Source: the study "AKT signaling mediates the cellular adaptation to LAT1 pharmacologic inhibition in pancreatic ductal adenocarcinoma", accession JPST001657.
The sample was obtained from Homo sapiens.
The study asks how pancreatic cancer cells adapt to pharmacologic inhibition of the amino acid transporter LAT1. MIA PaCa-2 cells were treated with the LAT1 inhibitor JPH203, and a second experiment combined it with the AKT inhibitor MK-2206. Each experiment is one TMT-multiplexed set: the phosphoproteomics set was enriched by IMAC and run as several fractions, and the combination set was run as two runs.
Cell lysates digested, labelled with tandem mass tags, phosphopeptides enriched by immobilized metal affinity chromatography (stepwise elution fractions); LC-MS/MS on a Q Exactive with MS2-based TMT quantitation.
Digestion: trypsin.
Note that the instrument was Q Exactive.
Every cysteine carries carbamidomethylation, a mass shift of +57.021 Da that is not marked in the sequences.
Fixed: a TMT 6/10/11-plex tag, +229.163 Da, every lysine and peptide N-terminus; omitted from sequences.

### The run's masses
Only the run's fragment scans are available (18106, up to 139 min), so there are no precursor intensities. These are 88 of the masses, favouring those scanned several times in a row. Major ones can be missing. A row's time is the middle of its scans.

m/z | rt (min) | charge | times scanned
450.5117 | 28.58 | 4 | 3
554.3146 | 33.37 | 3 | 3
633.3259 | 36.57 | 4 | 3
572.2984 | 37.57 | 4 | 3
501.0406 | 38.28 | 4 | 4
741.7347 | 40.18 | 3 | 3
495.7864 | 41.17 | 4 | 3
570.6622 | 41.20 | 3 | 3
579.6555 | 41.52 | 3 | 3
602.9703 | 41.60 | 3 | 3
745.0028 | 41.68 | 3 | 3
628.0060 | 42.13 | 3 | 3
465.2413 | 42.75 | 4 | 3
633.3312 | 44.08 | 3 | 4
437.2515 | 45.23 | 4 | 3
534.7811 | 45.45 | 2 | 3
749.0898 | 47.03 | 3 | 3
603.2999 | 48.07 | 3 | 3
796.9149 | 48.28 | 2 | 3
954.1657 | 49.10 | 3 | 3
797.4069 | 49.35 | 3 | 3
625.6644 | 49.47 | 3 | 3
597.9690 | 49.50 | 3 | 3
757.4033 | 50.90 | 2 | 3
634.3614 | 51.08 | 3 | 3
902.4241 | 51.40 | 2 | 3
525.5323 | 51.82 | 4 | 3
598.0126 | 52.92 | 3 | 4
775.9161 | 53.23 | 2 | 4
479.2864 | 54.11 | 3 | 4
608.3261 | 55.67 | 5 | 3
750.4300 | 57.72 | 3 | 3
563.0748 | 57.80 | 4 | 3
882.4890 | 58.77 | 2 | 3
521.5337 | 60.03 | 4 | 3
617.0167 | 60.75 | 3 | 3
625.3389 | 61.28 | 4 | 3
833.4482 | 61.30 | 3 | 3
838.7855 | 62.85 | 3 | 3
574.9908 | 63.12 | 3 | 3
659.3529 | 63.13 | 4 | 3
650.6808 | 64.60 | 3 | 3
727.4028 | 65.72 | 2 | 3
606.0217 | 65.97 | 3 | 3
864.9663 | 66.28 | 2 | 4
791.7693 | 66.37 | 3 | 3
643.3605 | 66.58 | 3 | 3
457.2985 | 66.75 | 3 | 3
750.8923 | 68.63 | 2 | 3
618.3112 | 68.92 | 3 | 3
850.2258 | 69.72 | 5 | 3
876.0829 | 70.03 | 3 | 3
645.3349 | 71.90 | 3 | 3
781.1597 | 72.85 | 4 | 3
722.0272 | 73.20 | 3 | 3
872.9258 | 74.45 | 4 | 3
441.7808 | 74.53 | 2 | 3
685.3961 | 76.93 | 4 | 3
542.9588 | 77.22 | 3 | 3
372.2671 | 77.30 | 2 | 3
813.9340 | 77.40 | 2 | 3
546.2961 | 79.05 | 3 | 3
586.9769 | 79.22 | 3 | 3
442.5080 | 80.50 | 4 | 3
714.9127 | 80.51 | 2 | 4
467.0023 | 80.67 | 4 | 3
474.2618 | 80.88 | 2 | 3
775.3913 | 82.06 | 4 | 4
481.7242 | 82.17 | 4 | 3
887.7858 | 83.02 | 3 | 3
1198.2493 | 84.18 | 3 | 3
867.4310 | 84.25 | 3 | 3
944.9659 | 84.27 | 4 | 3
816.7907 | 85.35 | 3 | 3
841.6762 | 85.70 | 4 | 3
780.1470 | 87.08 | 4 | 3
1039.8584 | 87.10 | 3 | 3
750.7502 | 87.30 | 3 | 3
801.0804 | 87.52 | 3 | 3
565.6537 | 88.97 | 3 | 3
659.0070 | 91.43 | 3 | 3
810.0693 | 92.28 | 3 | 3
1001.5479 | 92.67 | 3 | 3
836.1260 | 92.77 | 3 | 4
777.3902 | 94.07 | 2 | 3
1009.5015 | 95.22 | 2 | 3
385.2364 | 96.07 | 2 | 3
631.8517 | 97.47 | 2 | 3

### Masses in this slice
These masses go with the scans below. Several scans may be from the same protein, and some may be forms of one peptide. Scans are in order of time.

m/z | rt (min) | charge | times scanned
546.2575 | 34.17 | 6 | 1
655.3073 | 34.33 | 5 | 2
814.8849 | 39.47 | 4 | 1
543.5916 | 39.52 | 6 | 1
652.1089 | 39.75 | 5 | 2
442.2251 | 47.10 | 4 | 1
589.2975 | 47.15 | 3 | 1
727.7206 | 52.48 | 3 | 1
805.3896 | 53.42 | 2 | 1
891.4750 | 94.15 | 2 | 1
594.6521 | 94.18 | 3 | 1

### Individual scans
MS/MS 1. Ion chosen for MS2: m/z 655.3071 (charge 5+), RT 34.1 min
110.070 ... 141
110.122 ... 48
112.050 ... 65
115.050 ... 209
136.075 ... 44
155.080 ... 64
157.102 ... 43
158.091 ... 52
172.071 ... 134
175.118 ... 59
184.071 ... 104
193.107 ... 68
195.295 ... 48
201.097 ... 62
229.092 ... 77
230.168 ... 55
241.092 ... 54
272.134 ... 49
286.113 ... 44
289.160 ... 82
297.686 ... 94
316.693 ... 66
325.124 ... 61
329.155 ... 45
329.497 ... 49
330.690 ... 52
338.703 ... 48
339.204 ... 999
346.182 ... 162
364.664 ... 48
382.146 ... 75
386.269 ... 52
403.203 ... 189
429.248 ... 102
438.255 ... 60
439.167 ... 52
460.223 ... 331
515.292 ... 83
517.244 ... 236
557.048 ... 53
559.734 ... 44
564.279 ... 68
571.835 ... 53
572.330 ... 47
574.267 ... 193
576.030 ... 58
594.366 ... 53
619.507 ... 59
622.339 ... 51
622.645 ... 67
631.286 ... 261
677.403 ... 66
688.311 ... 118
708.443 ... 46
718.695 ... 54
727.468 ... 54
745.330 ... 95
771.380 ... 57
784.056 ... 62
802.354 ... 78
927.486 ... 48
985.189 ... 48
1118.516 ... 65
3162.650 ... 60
Peak labels:
m/z 175.118: y1+ +R
m/z 289.160: y3+ +GG
m/z 346.182: y4+ +G
m/z 403.203: y5+ +G
m/z 460.223: y6+ +G
m/z 517.244: y7+ +G
m/z 574.267: y8+ +G
m/z 631.286: y9+ +G
m/z 688.311: y10+ +G
m/z 745.330: y11+ +G
m/z 802.354: y12+ +G
m/z 386.269: b1+ +R
m/z 594.366: b3+ +AH
m/z 297.686: b3++
m/z 564.279: b8++
m/z 158.091: y1-NH3+
m/z 272.134: y3-NH3+
m/z 329.155: y4-NH3+
m/z 677.403: b4-H3PO4+
m/z 339.204: b4-H3PO4++
m/z 438.255: b6-H3PO4++
m/z 515.292: b8-H3PO4++
m/z 571.835: b9-H3PO4++
m/z 115.050: internal GG
m/z 155.080: internal PG
m/z 172.071: internal GGG
m/z 229.092: internal GGGG
m/z 110.070: Imm-H
m/z 136.075: Imm-Y
m/z 230.168: cleaved tag
Rank 1: RAHT[+79.9663]PTPGIYM[+15.9949]GRPTHSGGGGGGGGGGGGGGGGR 95%
Protein: Transformer-2 protein homolog alpha (TRA2A, Q13595)

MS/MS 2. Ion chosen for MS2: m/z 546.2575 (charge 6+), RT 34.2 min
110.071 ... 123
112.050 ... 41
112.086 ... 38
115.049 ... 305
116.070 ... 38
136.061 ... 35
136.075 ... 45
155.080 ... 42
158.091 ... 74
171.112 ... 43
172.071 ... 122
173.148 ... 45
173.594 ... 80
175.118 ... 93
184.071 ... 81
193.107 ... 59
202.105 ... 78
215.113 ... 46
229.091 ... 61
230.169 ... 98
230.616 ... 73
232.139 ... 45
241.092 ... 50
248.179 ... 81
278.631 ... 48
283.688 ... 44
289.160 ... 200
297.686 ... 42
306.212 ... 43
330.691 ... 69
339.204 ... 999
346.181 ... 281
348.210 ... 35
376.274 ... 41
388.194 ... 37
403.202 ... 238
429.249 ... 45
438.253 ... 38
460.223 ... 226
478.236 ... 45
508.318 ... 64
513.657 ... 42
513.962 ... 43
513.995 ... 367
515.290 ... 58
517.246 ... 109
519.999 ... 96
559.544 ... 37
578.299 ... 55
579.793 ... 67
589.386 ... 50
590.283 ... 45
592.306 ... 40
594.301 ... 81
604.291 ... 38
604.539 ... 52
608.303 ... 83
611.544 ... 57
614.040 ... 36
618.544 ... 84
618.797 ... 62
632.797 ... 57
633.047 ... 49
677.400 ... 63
Same neutral mass as scan 1, at another charge and at about the same time. The peaks in common include that scan's b3++, y1+, y3+, y4+, y5+, y6+ and y7+.
Peak labels:
m/z 175.118: y1+ +R
m/z 232.139: y2+ +G
m/z 289.160: y3+ +G
m/z 346.181: y4+ +G
m/z 173.594: y4++
m/z 403.202: y5+ +G
m/z 202.105: y5++
m/z 460.223: y6+ +G
m/z 230.616: y6++
m/z 517.246: y7+ +G
m/z 297.686: b3++ +RAH
m/z 388.194: b4++ +T[+79.9663]
m/z 158.091: y1-NH3+
m/z 215.113: y2-NH3+
m/z 677.400: b4-H3PO4+
m/z 339.204: b4-H3PO4++
m/z 438.253: b6-H3PO4++
m/z 478.236: b6-H2O++
m/z 515.290: b8-H3PO4++
m/z 115.049: internal GG
m/z 155.080: internal PG
m/z 171.112: internal GI
m/z 172.071: internal GGG
m/z 229.091: internal GGGG
m/z 110.071: Imm-H
m/z 112.086: Imm-R-NH3
m/z 136.075: Imm-Y
m/z 230.169: cleaved tag
Rank 1: RAHT[+79.9663]PTPGIYM[+15.9949]GRPTHSGGGGGGGGGGGGGGGGR 80%; RAHTPT[+79.9663]PGIYM[+15.9949]GRPTHSGGGGGGGGGGGGGGGGR 5%
Protein: Transformer-2 protein homolog alpha (TRA2A, Q13595)

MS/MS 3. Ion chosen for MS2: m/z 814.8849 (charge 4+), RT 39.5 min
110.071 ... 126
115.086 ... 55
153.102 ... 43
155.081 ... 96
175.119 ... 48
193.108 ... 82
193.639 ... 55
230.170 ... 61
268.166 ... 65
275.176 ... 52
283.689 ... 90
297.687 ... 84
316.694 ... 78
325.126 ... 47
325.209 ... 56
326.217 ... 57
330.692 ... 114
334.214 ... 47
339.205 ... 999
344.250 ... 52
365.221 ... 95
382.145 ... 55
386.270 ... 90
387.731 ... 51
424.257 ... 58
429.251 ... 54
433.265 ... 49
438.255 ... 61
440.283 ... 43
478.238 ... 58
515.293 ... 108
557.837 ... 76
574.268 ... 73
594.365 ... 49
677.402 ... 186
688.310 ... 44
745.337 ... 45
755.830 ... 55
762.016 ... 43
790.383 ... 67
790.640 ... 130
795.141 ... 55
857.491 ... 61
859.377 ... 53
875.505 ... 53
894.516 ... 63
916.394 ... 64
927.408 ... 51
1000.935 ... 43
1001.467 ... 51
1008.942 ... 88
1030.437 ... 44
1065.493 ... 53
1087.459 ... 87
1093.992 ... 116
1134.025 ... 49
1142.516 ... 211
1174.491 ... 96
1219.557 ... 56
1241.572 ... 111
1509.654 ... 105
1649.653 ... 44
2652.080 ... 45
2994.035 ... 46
Compared with scan 1, this peptide measures about 15.99 Da lighter. The peaks in common include scan 1's b1+, b3+, b3++, y1+, y8+, y10+ and y11+.
Peak labels:
m/z 175.119: y1+ +R
m/z 574.268: y8+
m/z 688.310: y10+ +GG
m/z 745.337: y11+ +G
m/z 859.377: y13+ +GG
m/z 916.394: y14+ +G
m/z 1030.437: y16+ +GG
m/z 1087.459: y17+ +G
m/z 1174.491: y18+ +S
m/z 1509.654: y21+ +PTH
m/z 927.408: y24++ +MGR
m/z 1008.942: y25++ +Y
m/z 1093.992: y27++ +GI
m/z 1142.516: y28++ +P
m/z 762.016: y28+++
m/z 1241.572: y30++ +PT
m/z 386.270: b1+ +R
m/z 193.639: b1++
m/z 594.365: b3+ +AH
m/z 297.687: b3++
m/z 440.283: b2-NH3+
m/z 677.402: b4-H3PO4+
m/z 339.205: b4-H3PO4++
m/z 387.731: b5-H3PO4++
m/z 875.505: b6-H3PO4+
m/z 438.255: b6-H3PO4++
m/z 478.238: b6-H2O++
m/z 515.293: b8-H3PO4++
m/z 790.383: parent-H3PO4++++
m/z 155.081: internal PG
m/z 268.166: internal PGI
m/z 110.071: Imm-H
m/z 230.170: cleaved tag
m/z 790.640: parent-H3PO4++++ iso1
Rank 1: RAHT[+79.9663]PTPGIYMGRPTHSGGGGGGGGGGGGGGGGR 98%
Protein: Transformer-2 protein homolog alpha (TRA2A, Q13595)

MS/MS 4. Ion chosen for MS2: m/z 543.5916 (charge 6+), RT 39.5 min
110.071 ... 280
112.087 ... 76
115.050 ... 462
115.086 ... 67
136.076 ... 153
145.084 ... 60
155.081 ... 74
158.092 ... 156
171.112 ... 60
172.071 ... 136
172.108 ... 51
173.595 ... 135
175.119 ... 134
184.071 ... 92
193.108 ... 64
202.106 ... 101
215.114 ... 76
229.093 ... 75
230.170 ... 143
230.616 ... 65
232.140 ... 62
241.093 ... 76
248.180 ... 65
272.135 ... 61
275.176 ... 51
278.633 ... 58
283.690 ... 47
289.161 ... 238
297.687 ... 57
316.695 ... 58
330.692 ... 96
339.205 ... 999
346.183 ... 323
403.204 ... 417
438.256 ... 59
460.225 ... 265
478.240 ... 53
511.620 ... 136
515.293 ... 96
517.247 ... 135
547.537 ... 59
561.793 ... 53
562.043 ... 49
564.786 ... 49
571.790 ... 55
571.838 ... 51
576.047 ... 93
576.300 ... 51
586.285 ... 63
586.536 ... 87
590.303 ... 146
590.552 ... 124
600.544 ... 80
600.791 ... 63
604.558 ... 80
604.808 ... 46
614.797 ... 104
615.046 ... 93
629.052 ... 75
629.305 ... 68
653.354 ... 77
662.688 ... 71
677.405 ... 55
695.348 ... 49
Relative to scan 1, the neutral mass is about 15.99 Da lighter. Recurring here: that scan's b3++, y1+, y3+, y4+, y5+, y6+ and y7+.
Peak labels:
m/z 175.119: y1+ +R
m/z 232.140: y2+ +G
m/z 289.161: y3+ +G
m/z 145.084: y3++
m/z 346.183: y4+ +G
m/z 173.595: y4++
m/z 403.204: y5+ +G
m/z 202.106: y5++
m/z 460.225: y6+ +G
m/z 230.616: y6++
m/z 517.247: y7+ +G
m/z 297.687: b3++ +RAH
m/z 158.092: y1-NH3+
m/z 215.114: y2-NH3+
m/z 272.135: y3-NH3+
m/z 677.405: b4-H3PO4+
m/z 339.205: b4-H3PO4++
m/z 438.256: b6-H3PO4++
m/z 478.240: b6-H2O++
m/z 515.293: b8-H3PO4++
m/z 571.838: b9-H3PO4++
m/z 115.050: internal GG
m/z 155.081: internal PG
m/z 171.112: internal GI
m/z 172.071: internal GGG
m/z 229.093: internal GGGG
m/z 110.071: Imm-H
m/z 112.087: Imm-R-NH3
m/z 136.076: Imm-Y
m/z 230.170: cleaved tag
Rank 1: RAHT[+79.9663]PTPGIYMGRPTHSGGGGGGGGGGGGGGGGR 85%
Protein: Transformer-2 protein homolog alpha (TRA2A, Q13595)

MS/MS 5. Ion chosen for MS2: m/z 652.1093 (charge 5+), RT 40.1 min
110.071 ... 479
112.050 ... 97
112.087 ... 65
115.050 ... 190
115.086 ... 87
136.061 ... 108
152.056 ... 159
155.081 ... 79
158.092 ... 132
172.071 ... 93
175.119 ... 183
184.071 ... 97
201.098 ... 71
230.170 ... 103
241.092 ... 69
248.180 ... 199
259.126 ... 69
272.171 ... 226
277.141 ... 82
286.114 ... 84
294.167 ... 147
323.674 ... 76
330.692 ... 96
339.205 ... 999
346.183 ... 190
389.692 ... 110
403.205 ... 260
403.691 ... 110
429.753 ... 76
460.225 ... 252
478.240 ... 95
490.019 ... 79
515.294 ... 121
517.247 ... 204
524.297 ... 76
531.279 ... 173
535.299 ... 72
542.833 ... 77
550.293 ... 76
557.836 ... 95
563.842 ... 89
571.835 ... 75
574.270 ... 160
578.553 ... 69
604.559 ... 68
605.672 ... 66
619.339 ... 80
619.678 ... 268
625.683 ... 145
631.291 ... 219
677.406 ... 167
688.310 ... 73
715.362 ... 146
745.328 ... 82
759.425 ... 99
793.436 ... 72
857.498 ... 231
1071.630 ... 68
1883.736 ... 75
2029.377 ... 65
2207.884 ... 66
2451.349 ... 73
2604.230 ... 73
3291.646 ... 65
The same neutral mass as scan 3, at another charge. Recurring here: scan 3's y1+, y8+, y10+ and y11+.
Peak labels:
m/z 175.119: y1+ +R
m/z 346.183: y4+ +GGG
m/z 403.205: y5+ +G
m/z 460.225: y6+ +G
m/z 517.247: y7+ +G
m/z 259.126: y7++
m/z 574.270: y8+ +G
m/z 631.291: y9+ +G
m/z 688.310: y10+ +G
m/z 745.328: y11+ +G
m/z 158.092: y1-NH3+
m/z 677.406: b4-H3PO4+
m/z 339.205: b4-H3PO4++
m/z 478.240: b6-H2O++
m/z 515.294: b8-H3PO4++
m/z 571.835: b9-H3PO4++
m/z 115.050: internal GG
m/z 155.081: internal PG
m/z 172.071: internal GGG
m/z 110.071: Imm-H
m/z 112.087: Imm-R-NH3
m/z 230.170: cleaved tag
Rank 1: RAHT[+79.9663]PTPGIYMGRPTHSGGGGGGGGGGGGGGGGR 90%
Protein: Transformer-2 protein homolog alpha (TRA2A, Q13595)

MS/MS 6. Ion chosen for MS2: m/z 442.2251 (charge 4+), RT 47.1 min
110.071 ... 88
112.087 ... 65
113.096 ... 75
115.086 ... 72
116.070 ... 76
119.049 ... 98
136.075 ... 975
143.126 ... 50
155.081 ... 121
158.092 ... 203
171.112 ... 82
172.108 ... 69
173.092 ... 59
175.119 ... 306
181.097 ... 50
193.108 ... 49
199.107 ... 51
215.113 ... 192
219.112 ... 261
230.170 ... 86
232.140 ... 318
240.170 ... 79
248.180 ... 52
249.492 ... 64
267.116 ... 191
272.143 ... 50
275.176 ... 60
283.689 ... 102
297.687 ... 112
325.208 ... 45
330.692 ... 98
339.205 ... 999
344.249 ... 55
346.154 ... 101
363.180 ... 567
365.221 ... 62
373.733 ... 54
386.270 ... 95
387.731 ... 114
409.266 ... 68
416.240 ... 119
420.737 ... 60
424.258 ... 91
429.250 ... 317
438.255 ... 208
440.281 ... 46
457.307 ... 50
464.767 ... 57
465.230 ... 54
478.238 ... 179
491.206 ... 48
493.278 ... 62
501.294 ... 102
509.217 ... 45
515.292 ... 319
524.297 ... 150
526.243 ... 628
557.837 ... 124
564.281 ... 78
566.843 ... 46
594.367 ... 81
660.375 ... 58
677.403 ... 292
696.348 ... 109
Relative to scan 4, the neutral mass is about 1490.63 Da lighter. Recurring here: scan 4's b3++, y1+ and y2+.
Peak labels:
m/z 175.119: y1+ +R
m/z 232.140: y2+ +G
m/z 363.180: y3+ +M
m/z 526.243: y4+ +Y
m/z 696.348: y6+ +GI
m/z 386.270: b1+ +R
m/z 457.307: b2+ +A
m/z 594.367: b3+ +H
m/z 297.687: b3++
m/z 564.281: b8++
m/z 158.092: y1-NH3+
m/z 215.113: y2-NH3+
m/z 346.154: y3-NH3+
m/z 509.217: y4-NH3+
m/z 440.281: b2-NH3+
m/z 677.403: b4-H3PO4+
m/z 339.205: b4-H3PO4++
m/z 387.731: b5-H3PO4++
m/z 438.255: b6-H3PO4++
m/z 478.238: b6-H2O++
m/z 515.292: b8-H3PO4++
m/z 155.081: internal PG
m/z 171.112: internal GI
m/z 181.097: internal PT-H2O
m/z 199.107: internal PT
m/z 110.071: Imm-H
m/z 112.087: Imm-R-NH3
m/z 136.075: Imm-Y
m/z 230.170: cleaved tag
Rank 1: RAHT[+79.9663]PTPGIYMGR 99%
Protein: Transformer-2 protein homolog alpha (TRA2A, Q13595)

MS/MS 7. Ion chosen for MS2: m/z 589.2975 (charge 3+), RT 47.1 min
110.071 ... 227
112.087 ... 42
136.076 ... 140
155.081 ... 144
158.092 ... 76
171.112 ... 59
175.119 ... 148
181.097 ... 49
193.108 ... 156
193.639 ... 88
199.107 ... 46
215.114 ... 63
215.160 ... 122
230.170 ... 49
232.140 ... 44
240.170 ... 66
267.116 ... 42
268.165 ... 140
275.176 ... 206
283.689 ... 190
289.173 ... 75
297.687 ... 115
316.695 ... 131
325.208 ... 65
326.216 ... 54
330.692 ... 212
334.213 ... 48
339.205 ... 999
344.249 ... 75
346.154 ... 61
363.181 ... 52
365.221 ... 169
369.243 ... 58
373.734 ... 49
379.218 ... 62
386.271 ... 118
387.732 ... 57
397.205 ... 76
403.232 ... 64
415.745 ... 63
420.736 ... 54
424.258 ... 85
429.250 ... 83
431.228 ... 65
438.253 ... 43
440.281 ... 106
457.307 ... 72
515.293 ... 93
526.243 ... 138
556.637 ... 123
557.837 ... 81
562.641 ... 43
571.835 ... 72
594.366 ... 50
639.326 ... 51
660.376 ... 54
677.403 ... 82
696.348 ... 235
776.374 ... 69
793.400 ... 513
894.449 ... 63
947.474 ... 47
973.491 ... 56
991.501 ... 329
The same neutral mass as scan 6, at another charge and at about the same time. Recurring here: that scan's b2+, b3+, b3++, y1+, y2+, y3+, y4+ and y6+.
Peak labels:
m/z 175.119: y1+ +R
m/z 232.140: y2+ +G
m/z 363.181: y3+ +M
m/z 526.243: y4+ +Y
m/z 639.326: y5+ +I
m/z 696.348: y6+ +G
m/z 793.400: y7+ +P
m/z 397.205: y7++
m/z 894.449: y8+ +T
m/z 991.501: y9+ +P
m/z 386.271: b1+ +R
m/z 193.639: b1++
m/z 457.307: b2+ +A
m/z 594.366: b3+ +H
m/z 297.687: b3++
m/z 158.092: y1-NH3+
m/z 215.114: y2-NH3+
m/z 346.154: y3-NH3+
m/z 776.374: y7-NH3+
m/z 440.281: b2-NH3+
m/z 289.173: b3-NH3++
m/z 677.403: b4-H3PO4+
m/z 339.205: b4-H3PO4++
m/z 387.732: b5-H3PO4++
m/z 438.253: b6-H3PO4++
m/z 515.293: b8-H3PO4++
m/z 571.835: b9-H3PO4++
m/z 556.637: parent-H3PO4+++
m/z 155.081: internal PG
m/z 171.112: internal GI
m/z 181.097: internal PT-H2O
m/z 199.107: internal PT
m/z 268.165: internal PGI
m/z 431.228: internal PGIY
m/z 110.071: Imm-H
m/z 112.087: Imm-R-NH3
m/z 136.076: Imm-Y
m/z 230.170: cleaved tag
Rank 1: RAHT[+79.9663]PTPGIYMGR 99%
Protein: Transformer-2 protein homolog alpha (TRA2A, Q13595)

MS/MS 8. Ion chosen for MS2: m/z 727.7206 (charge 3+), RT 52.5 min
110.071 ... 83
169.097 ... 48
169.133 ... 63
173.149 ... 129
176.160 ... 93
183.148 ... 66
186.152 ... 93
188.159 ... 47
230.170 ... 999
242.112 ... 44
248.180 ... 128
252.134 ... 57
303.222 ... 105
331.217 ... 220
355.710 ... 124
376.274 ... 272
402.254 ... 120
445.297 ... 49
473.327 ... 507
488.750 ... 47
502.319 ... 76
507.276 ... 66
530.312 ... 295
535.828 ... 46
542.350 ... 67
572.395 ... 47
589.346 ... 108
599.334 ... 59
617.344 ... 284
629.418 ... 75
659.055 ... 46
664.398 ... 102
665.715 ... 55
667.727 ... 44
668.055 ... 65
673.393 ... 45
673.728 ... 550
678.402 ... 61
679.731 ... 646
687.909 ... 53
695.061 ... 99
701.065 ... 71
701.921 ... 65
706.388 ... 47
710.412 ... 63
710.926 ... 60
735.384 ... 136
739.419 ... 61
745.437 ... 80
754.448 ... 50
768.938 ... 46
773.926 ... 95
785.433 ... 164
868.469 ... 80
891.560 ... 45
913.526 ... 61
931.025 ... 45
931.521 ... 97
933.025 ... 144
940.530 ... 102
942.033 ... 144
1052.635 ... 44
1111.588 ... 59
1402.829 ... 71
Peak labels:
m/z 376.274: y1+ +K
m/z 473.327: y2+ +P
m/z 331.217: b1+ +T
m/z 402.254: b2+ +A
m/z 530.312: b3+ +Q
m/z 617.344: b4+ +S
m/z 785.433: b6+ +PA
m/z 542.350: y3-H3PO4+
m/z 1052.635: y8-H3PO4+
m/z 599.334: b4-H2O+
m/z 868.469: b7-CH4SO+
m/z 1111.588: b10-CH4SO+
m/z 303.222: a1+
m/z 502.319: a3+
m/z 589.346: a4+
m/z 695.061: parent-H3PO4+++
m/z 706.388: parent-CH4SO+++
m/z 242.112: internal GSP
m/z 230.170: cleaved tag
Rank 1: TAQSPAM[+15.9949]VGSPIRS[+79.9663]PK 90%; TAQSPAM[+15.9949]VGS[+79.9663]PIRSPK 10%
Protein: Transcription initiation factor TFIID subunit 3 (TAF3, Q5VWG9)

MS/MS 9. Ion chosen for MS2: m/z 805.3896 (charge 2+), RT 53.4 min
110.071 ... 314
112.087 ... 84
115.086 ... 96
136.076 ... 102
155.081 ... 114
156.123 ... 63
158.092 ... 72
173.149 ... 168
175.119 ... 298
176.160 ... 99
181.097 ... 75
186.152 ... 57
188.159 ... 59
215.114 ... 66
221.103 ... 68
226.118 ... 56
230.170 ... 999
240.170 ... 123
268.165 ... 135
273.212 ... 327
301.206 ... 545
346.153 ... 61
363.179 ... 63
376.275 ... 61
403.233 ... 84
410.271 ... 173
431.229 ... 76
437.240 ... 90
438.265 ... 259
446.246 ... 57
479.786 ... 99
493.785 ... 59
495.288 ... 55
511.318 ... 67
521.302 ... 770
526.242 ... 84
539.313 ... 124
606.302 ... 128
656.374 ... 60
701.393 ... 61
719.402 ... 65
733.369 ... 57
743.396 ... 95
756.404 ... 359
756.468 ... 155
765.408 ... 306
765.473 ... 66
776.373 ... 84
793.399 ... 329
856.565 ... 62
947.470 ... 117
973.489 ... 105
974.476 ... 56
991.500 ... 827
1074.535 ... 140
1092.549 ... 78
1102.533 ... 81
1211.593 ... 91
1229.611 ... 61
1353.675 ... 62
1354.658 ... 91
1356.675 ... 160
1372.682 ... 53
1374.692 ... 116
Relative to scan 7, the neutral mass is about 156.11 Da lighter. The peaks in common include scan 7's y1+, y3+, y4+, y7+ and y9+. Shifted by that mass: that scan's b2+ to 301.206 (b1+ here), b3+ to 438.265 (b2+ here).
Peak labels:
m/z 175.119: y1+ +R
m/z 363.179: y3+ +MG
m/z 526.242: y4+ +Y
m/z 793.399: y7+ +PGI
m/z 991.500: y9+ +PT
m/z 301.206: b1+ +A
m/z 438.265: b2+ +H
m/z 158.092: y1-NH3+
m/z 215.114: y2-NH3+
m/z 346.153: y3-NH3+
m/z 776.373: y7-NH3+
m/z 973.489: y9-H2O+
m/z 974.476: y9-NH3+
m/z 1074.535: y10-H3PO4+
m/z 1211.593: y11-H3PO4+
m/z 606.302: y11-H3PO4++
m/z 521.302: b3-H3PO4+
m/z 719.402: b5-H3PO4+
m/z 437.240: b7-H3PO4++
m/z 493.785: b8-H3PO4++
m/z 273.212: a1+
m/z 410.271: a2+
m/z 756.404: parent-H3PO4++
m/z 155.081: internal PG
m/z 268.165: internal PGI
m/z 431.229: internal PGIY
m/z 110.071: Imm-H
m/z 112.087: Imm-R-NH3
m/z 136.076: Imm-Y
m/z 230.170: cleaved tag
Rank 1: AHT[+79.9663]PTPGIYMGR 90%; AHTPT[+79.9663]PGIYMGR 5%
Protein: Transformer-2 protein homolog alpha (TRA2A, Q13595)

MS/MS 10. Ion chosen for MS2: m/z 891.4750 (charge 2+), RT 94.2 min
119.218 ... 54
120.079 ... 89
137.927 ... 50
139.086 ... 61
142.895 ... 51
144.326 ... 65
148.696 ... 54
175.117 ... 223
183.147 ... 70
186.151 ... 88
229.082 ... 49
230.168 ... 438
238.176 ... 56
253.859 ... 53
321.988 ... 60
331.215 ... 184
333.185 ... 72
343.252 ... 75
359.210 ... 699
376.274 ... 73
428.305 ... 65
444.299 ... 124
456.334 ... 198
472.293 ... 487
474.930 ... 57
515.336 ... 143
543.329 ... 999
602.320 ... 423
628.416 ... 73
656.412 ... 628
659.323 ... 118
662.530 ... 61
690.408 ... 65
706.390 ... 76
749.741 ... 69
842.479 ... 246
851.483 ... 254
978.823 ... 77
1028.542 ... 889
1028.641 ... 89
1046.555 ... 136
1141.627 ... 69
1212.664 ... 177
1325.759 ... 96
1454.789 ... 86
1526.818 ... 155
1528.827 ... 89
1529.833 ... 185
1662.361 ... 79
Peak labels:
m/z 175.117: y1+ +R
m/z 333.185: y3+ +AS
m/z 602.320: y6+ +PAT
m/z 359.210: b1+ +E
m/z 472.293: b2+ +L
m/z 543.329: b3+ +A
m/z 656.412: b4+ +L
m/z 1028.542: y10-H3PO4+
m/z 1141.627: y11-H3PO4+
m/z 1212.664: y12-H3PO4+
m/z 331.215: a1+
m/z 444.299: a2+
m/z 515.336: a3+
m/z 628.416: a4+
m/z 842.479: parent-H3PO4++
m/z 120.079: Imm-F
m/z 230.168: cleaved tag
Rank 1: ELALPLFS[+79.9663]PATASR 99%
Protein: Transcription initiation factor TFIID subunit 3 (TAF3, Q5VWG9)

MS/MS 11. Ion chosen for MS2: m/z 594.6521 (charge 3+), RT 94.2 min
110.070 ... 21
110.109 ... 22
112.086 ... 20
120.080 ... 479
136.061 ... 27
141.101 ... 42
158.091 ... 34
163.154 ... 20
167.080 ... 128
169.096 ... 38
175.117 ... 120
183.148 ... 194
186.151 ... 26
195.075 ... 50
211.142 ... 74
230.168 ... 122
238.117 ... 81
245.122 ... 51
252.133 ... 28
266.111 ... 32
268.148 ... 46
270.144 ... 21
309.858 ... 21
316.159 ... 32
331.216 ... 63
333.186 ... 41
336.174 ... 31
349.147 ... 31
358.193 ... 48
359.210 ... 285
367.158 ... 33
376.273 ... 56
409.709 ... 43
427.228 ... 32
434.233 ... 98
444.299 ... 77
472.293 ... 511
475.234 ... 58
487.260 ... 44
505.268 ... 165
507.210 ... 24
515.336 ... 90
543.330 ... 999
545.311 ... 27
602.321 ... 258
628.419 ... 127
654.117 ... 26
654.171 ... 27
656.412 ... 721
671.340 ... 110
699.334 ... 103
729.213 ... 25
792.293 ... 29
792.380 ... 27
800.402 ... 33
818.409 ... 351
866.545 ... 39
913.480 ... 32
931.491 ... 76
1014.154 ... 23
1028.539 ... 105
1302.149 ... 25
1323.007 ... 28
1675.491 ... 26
Same neutral mass as scan 10, at another charge and at about the same time. Shared peaks include scan 10's b1+, b2+, b3+, b4+, y1+, y3+ and y6+.
Peak labels:
m/z 175.117: y1+ +R
m/z 333.186: y3+ +AS
m/z 434.233: y4+ +T
m/z 505.268: y5+ +A
m/z 602.321: y6+ +P
m/z 359.210: b1+ +E
m/z 472.293: b2+ +L
m/z 543.330: b3+ +A
m/z 656.412: b4+ +L
m/z 866.545: b6+ +PL
m/z 158.091: y1-NH3+
m/z 245.122: y2-NH3+
m/z 316.159: y3-NH3+
m/z 487.260: y5-H2O+
m/z 671.340: y7-H3PO4+
m/z 336.174: y7-H3PO4++
m/z 818.409: y8-H3PO4+
m/z 409.709: y8-H3PO4++
m/z 931.491: y9-H3PO4+
m/z 1028.539: y10-H3PO4+
m/z 331.216: a1+
m/z 444.299: a2+
m/z 515.336: a3+
m/z 628.419: a4+
m/z 141.101: internal PA-CO
m/z 169.096: internal PA
m/z 183.148: internal LP-CO
m/z 211.142: internal LP
m/z 252.133: internal PAT-H2O
m/z 270.144: internal PAT
m/z 112.086: Imm-R-NH3
m/z 120.080: Imm-F
m/z 230.168: cleaved tag
Rank 1: ELALPLFS[+79.9663]PATASR 99%
Protein: Transcription initiation factor TFIID subunit 3 (TAF3, Q5VWG9)

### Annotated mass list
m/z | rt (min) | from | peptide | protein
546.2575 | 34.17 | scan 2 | RAHT[+79.9663]PTPGIYM[+15.9949]GRPTHSGGGGGGGGGGGGGGGGR (site uncertain) | TRA2A
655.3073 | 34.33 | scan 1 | RAHT[+79.9663]PTPGIYM[+15.9949]GRPTHSGGGGGGGGGGGGGGGGR | TRA2A
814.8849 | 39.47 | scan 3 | RAHT[+79.9663]PTPGIYMGRPTHSGGGGGGGGGGGGGGGGR | TRA2A
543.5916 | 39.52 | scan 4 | RAHT[+79.9663]PTPGIYMGRPTHSGGGGGGGGGGGGGGGGR | TRA2A
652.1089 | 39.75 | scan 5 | RAHT[+79.9663]PTPGIYMGRPTHSGGGGGGGGGGGGGGGGR | TRA2A
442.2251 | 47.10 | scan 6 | RAHT[+79.9663]PTPGIYMGR | TRA2A
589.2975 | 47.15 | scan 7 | RAHT[+79.9663]PTPGIYMGR | TRA2A
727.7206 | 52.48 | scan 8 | TAQSPAM[+15.9949]VGSPIRS[+79.9663]PK (site uncertain) | TAF3
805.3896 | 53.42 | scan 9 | AHT[+79.9663]PTPGIYMGR (site uncertain) | TRA2A
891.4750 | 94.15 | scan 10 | ELALPLFS[+79.9663]PATASR | TAF3
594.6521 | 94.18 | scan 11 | ELALPLFS[+79.9663]PATASR | TAF3

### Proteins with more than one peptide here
- Scans 1, 2, 3, 4, 5, 6, 7 and 9: 3 peptides of Transformer-2 protein homolog alpha (TRA2A, Q13595). These scans cover residues 199-232 of its 282 residues.
- Scans 8, 10 and 11: 2 peptides of Transcription initiation factor TFIID subunit 3 (TAF3, Q5VWG9). These scans cover residues 288-303 and 660-673 of its 929 residues.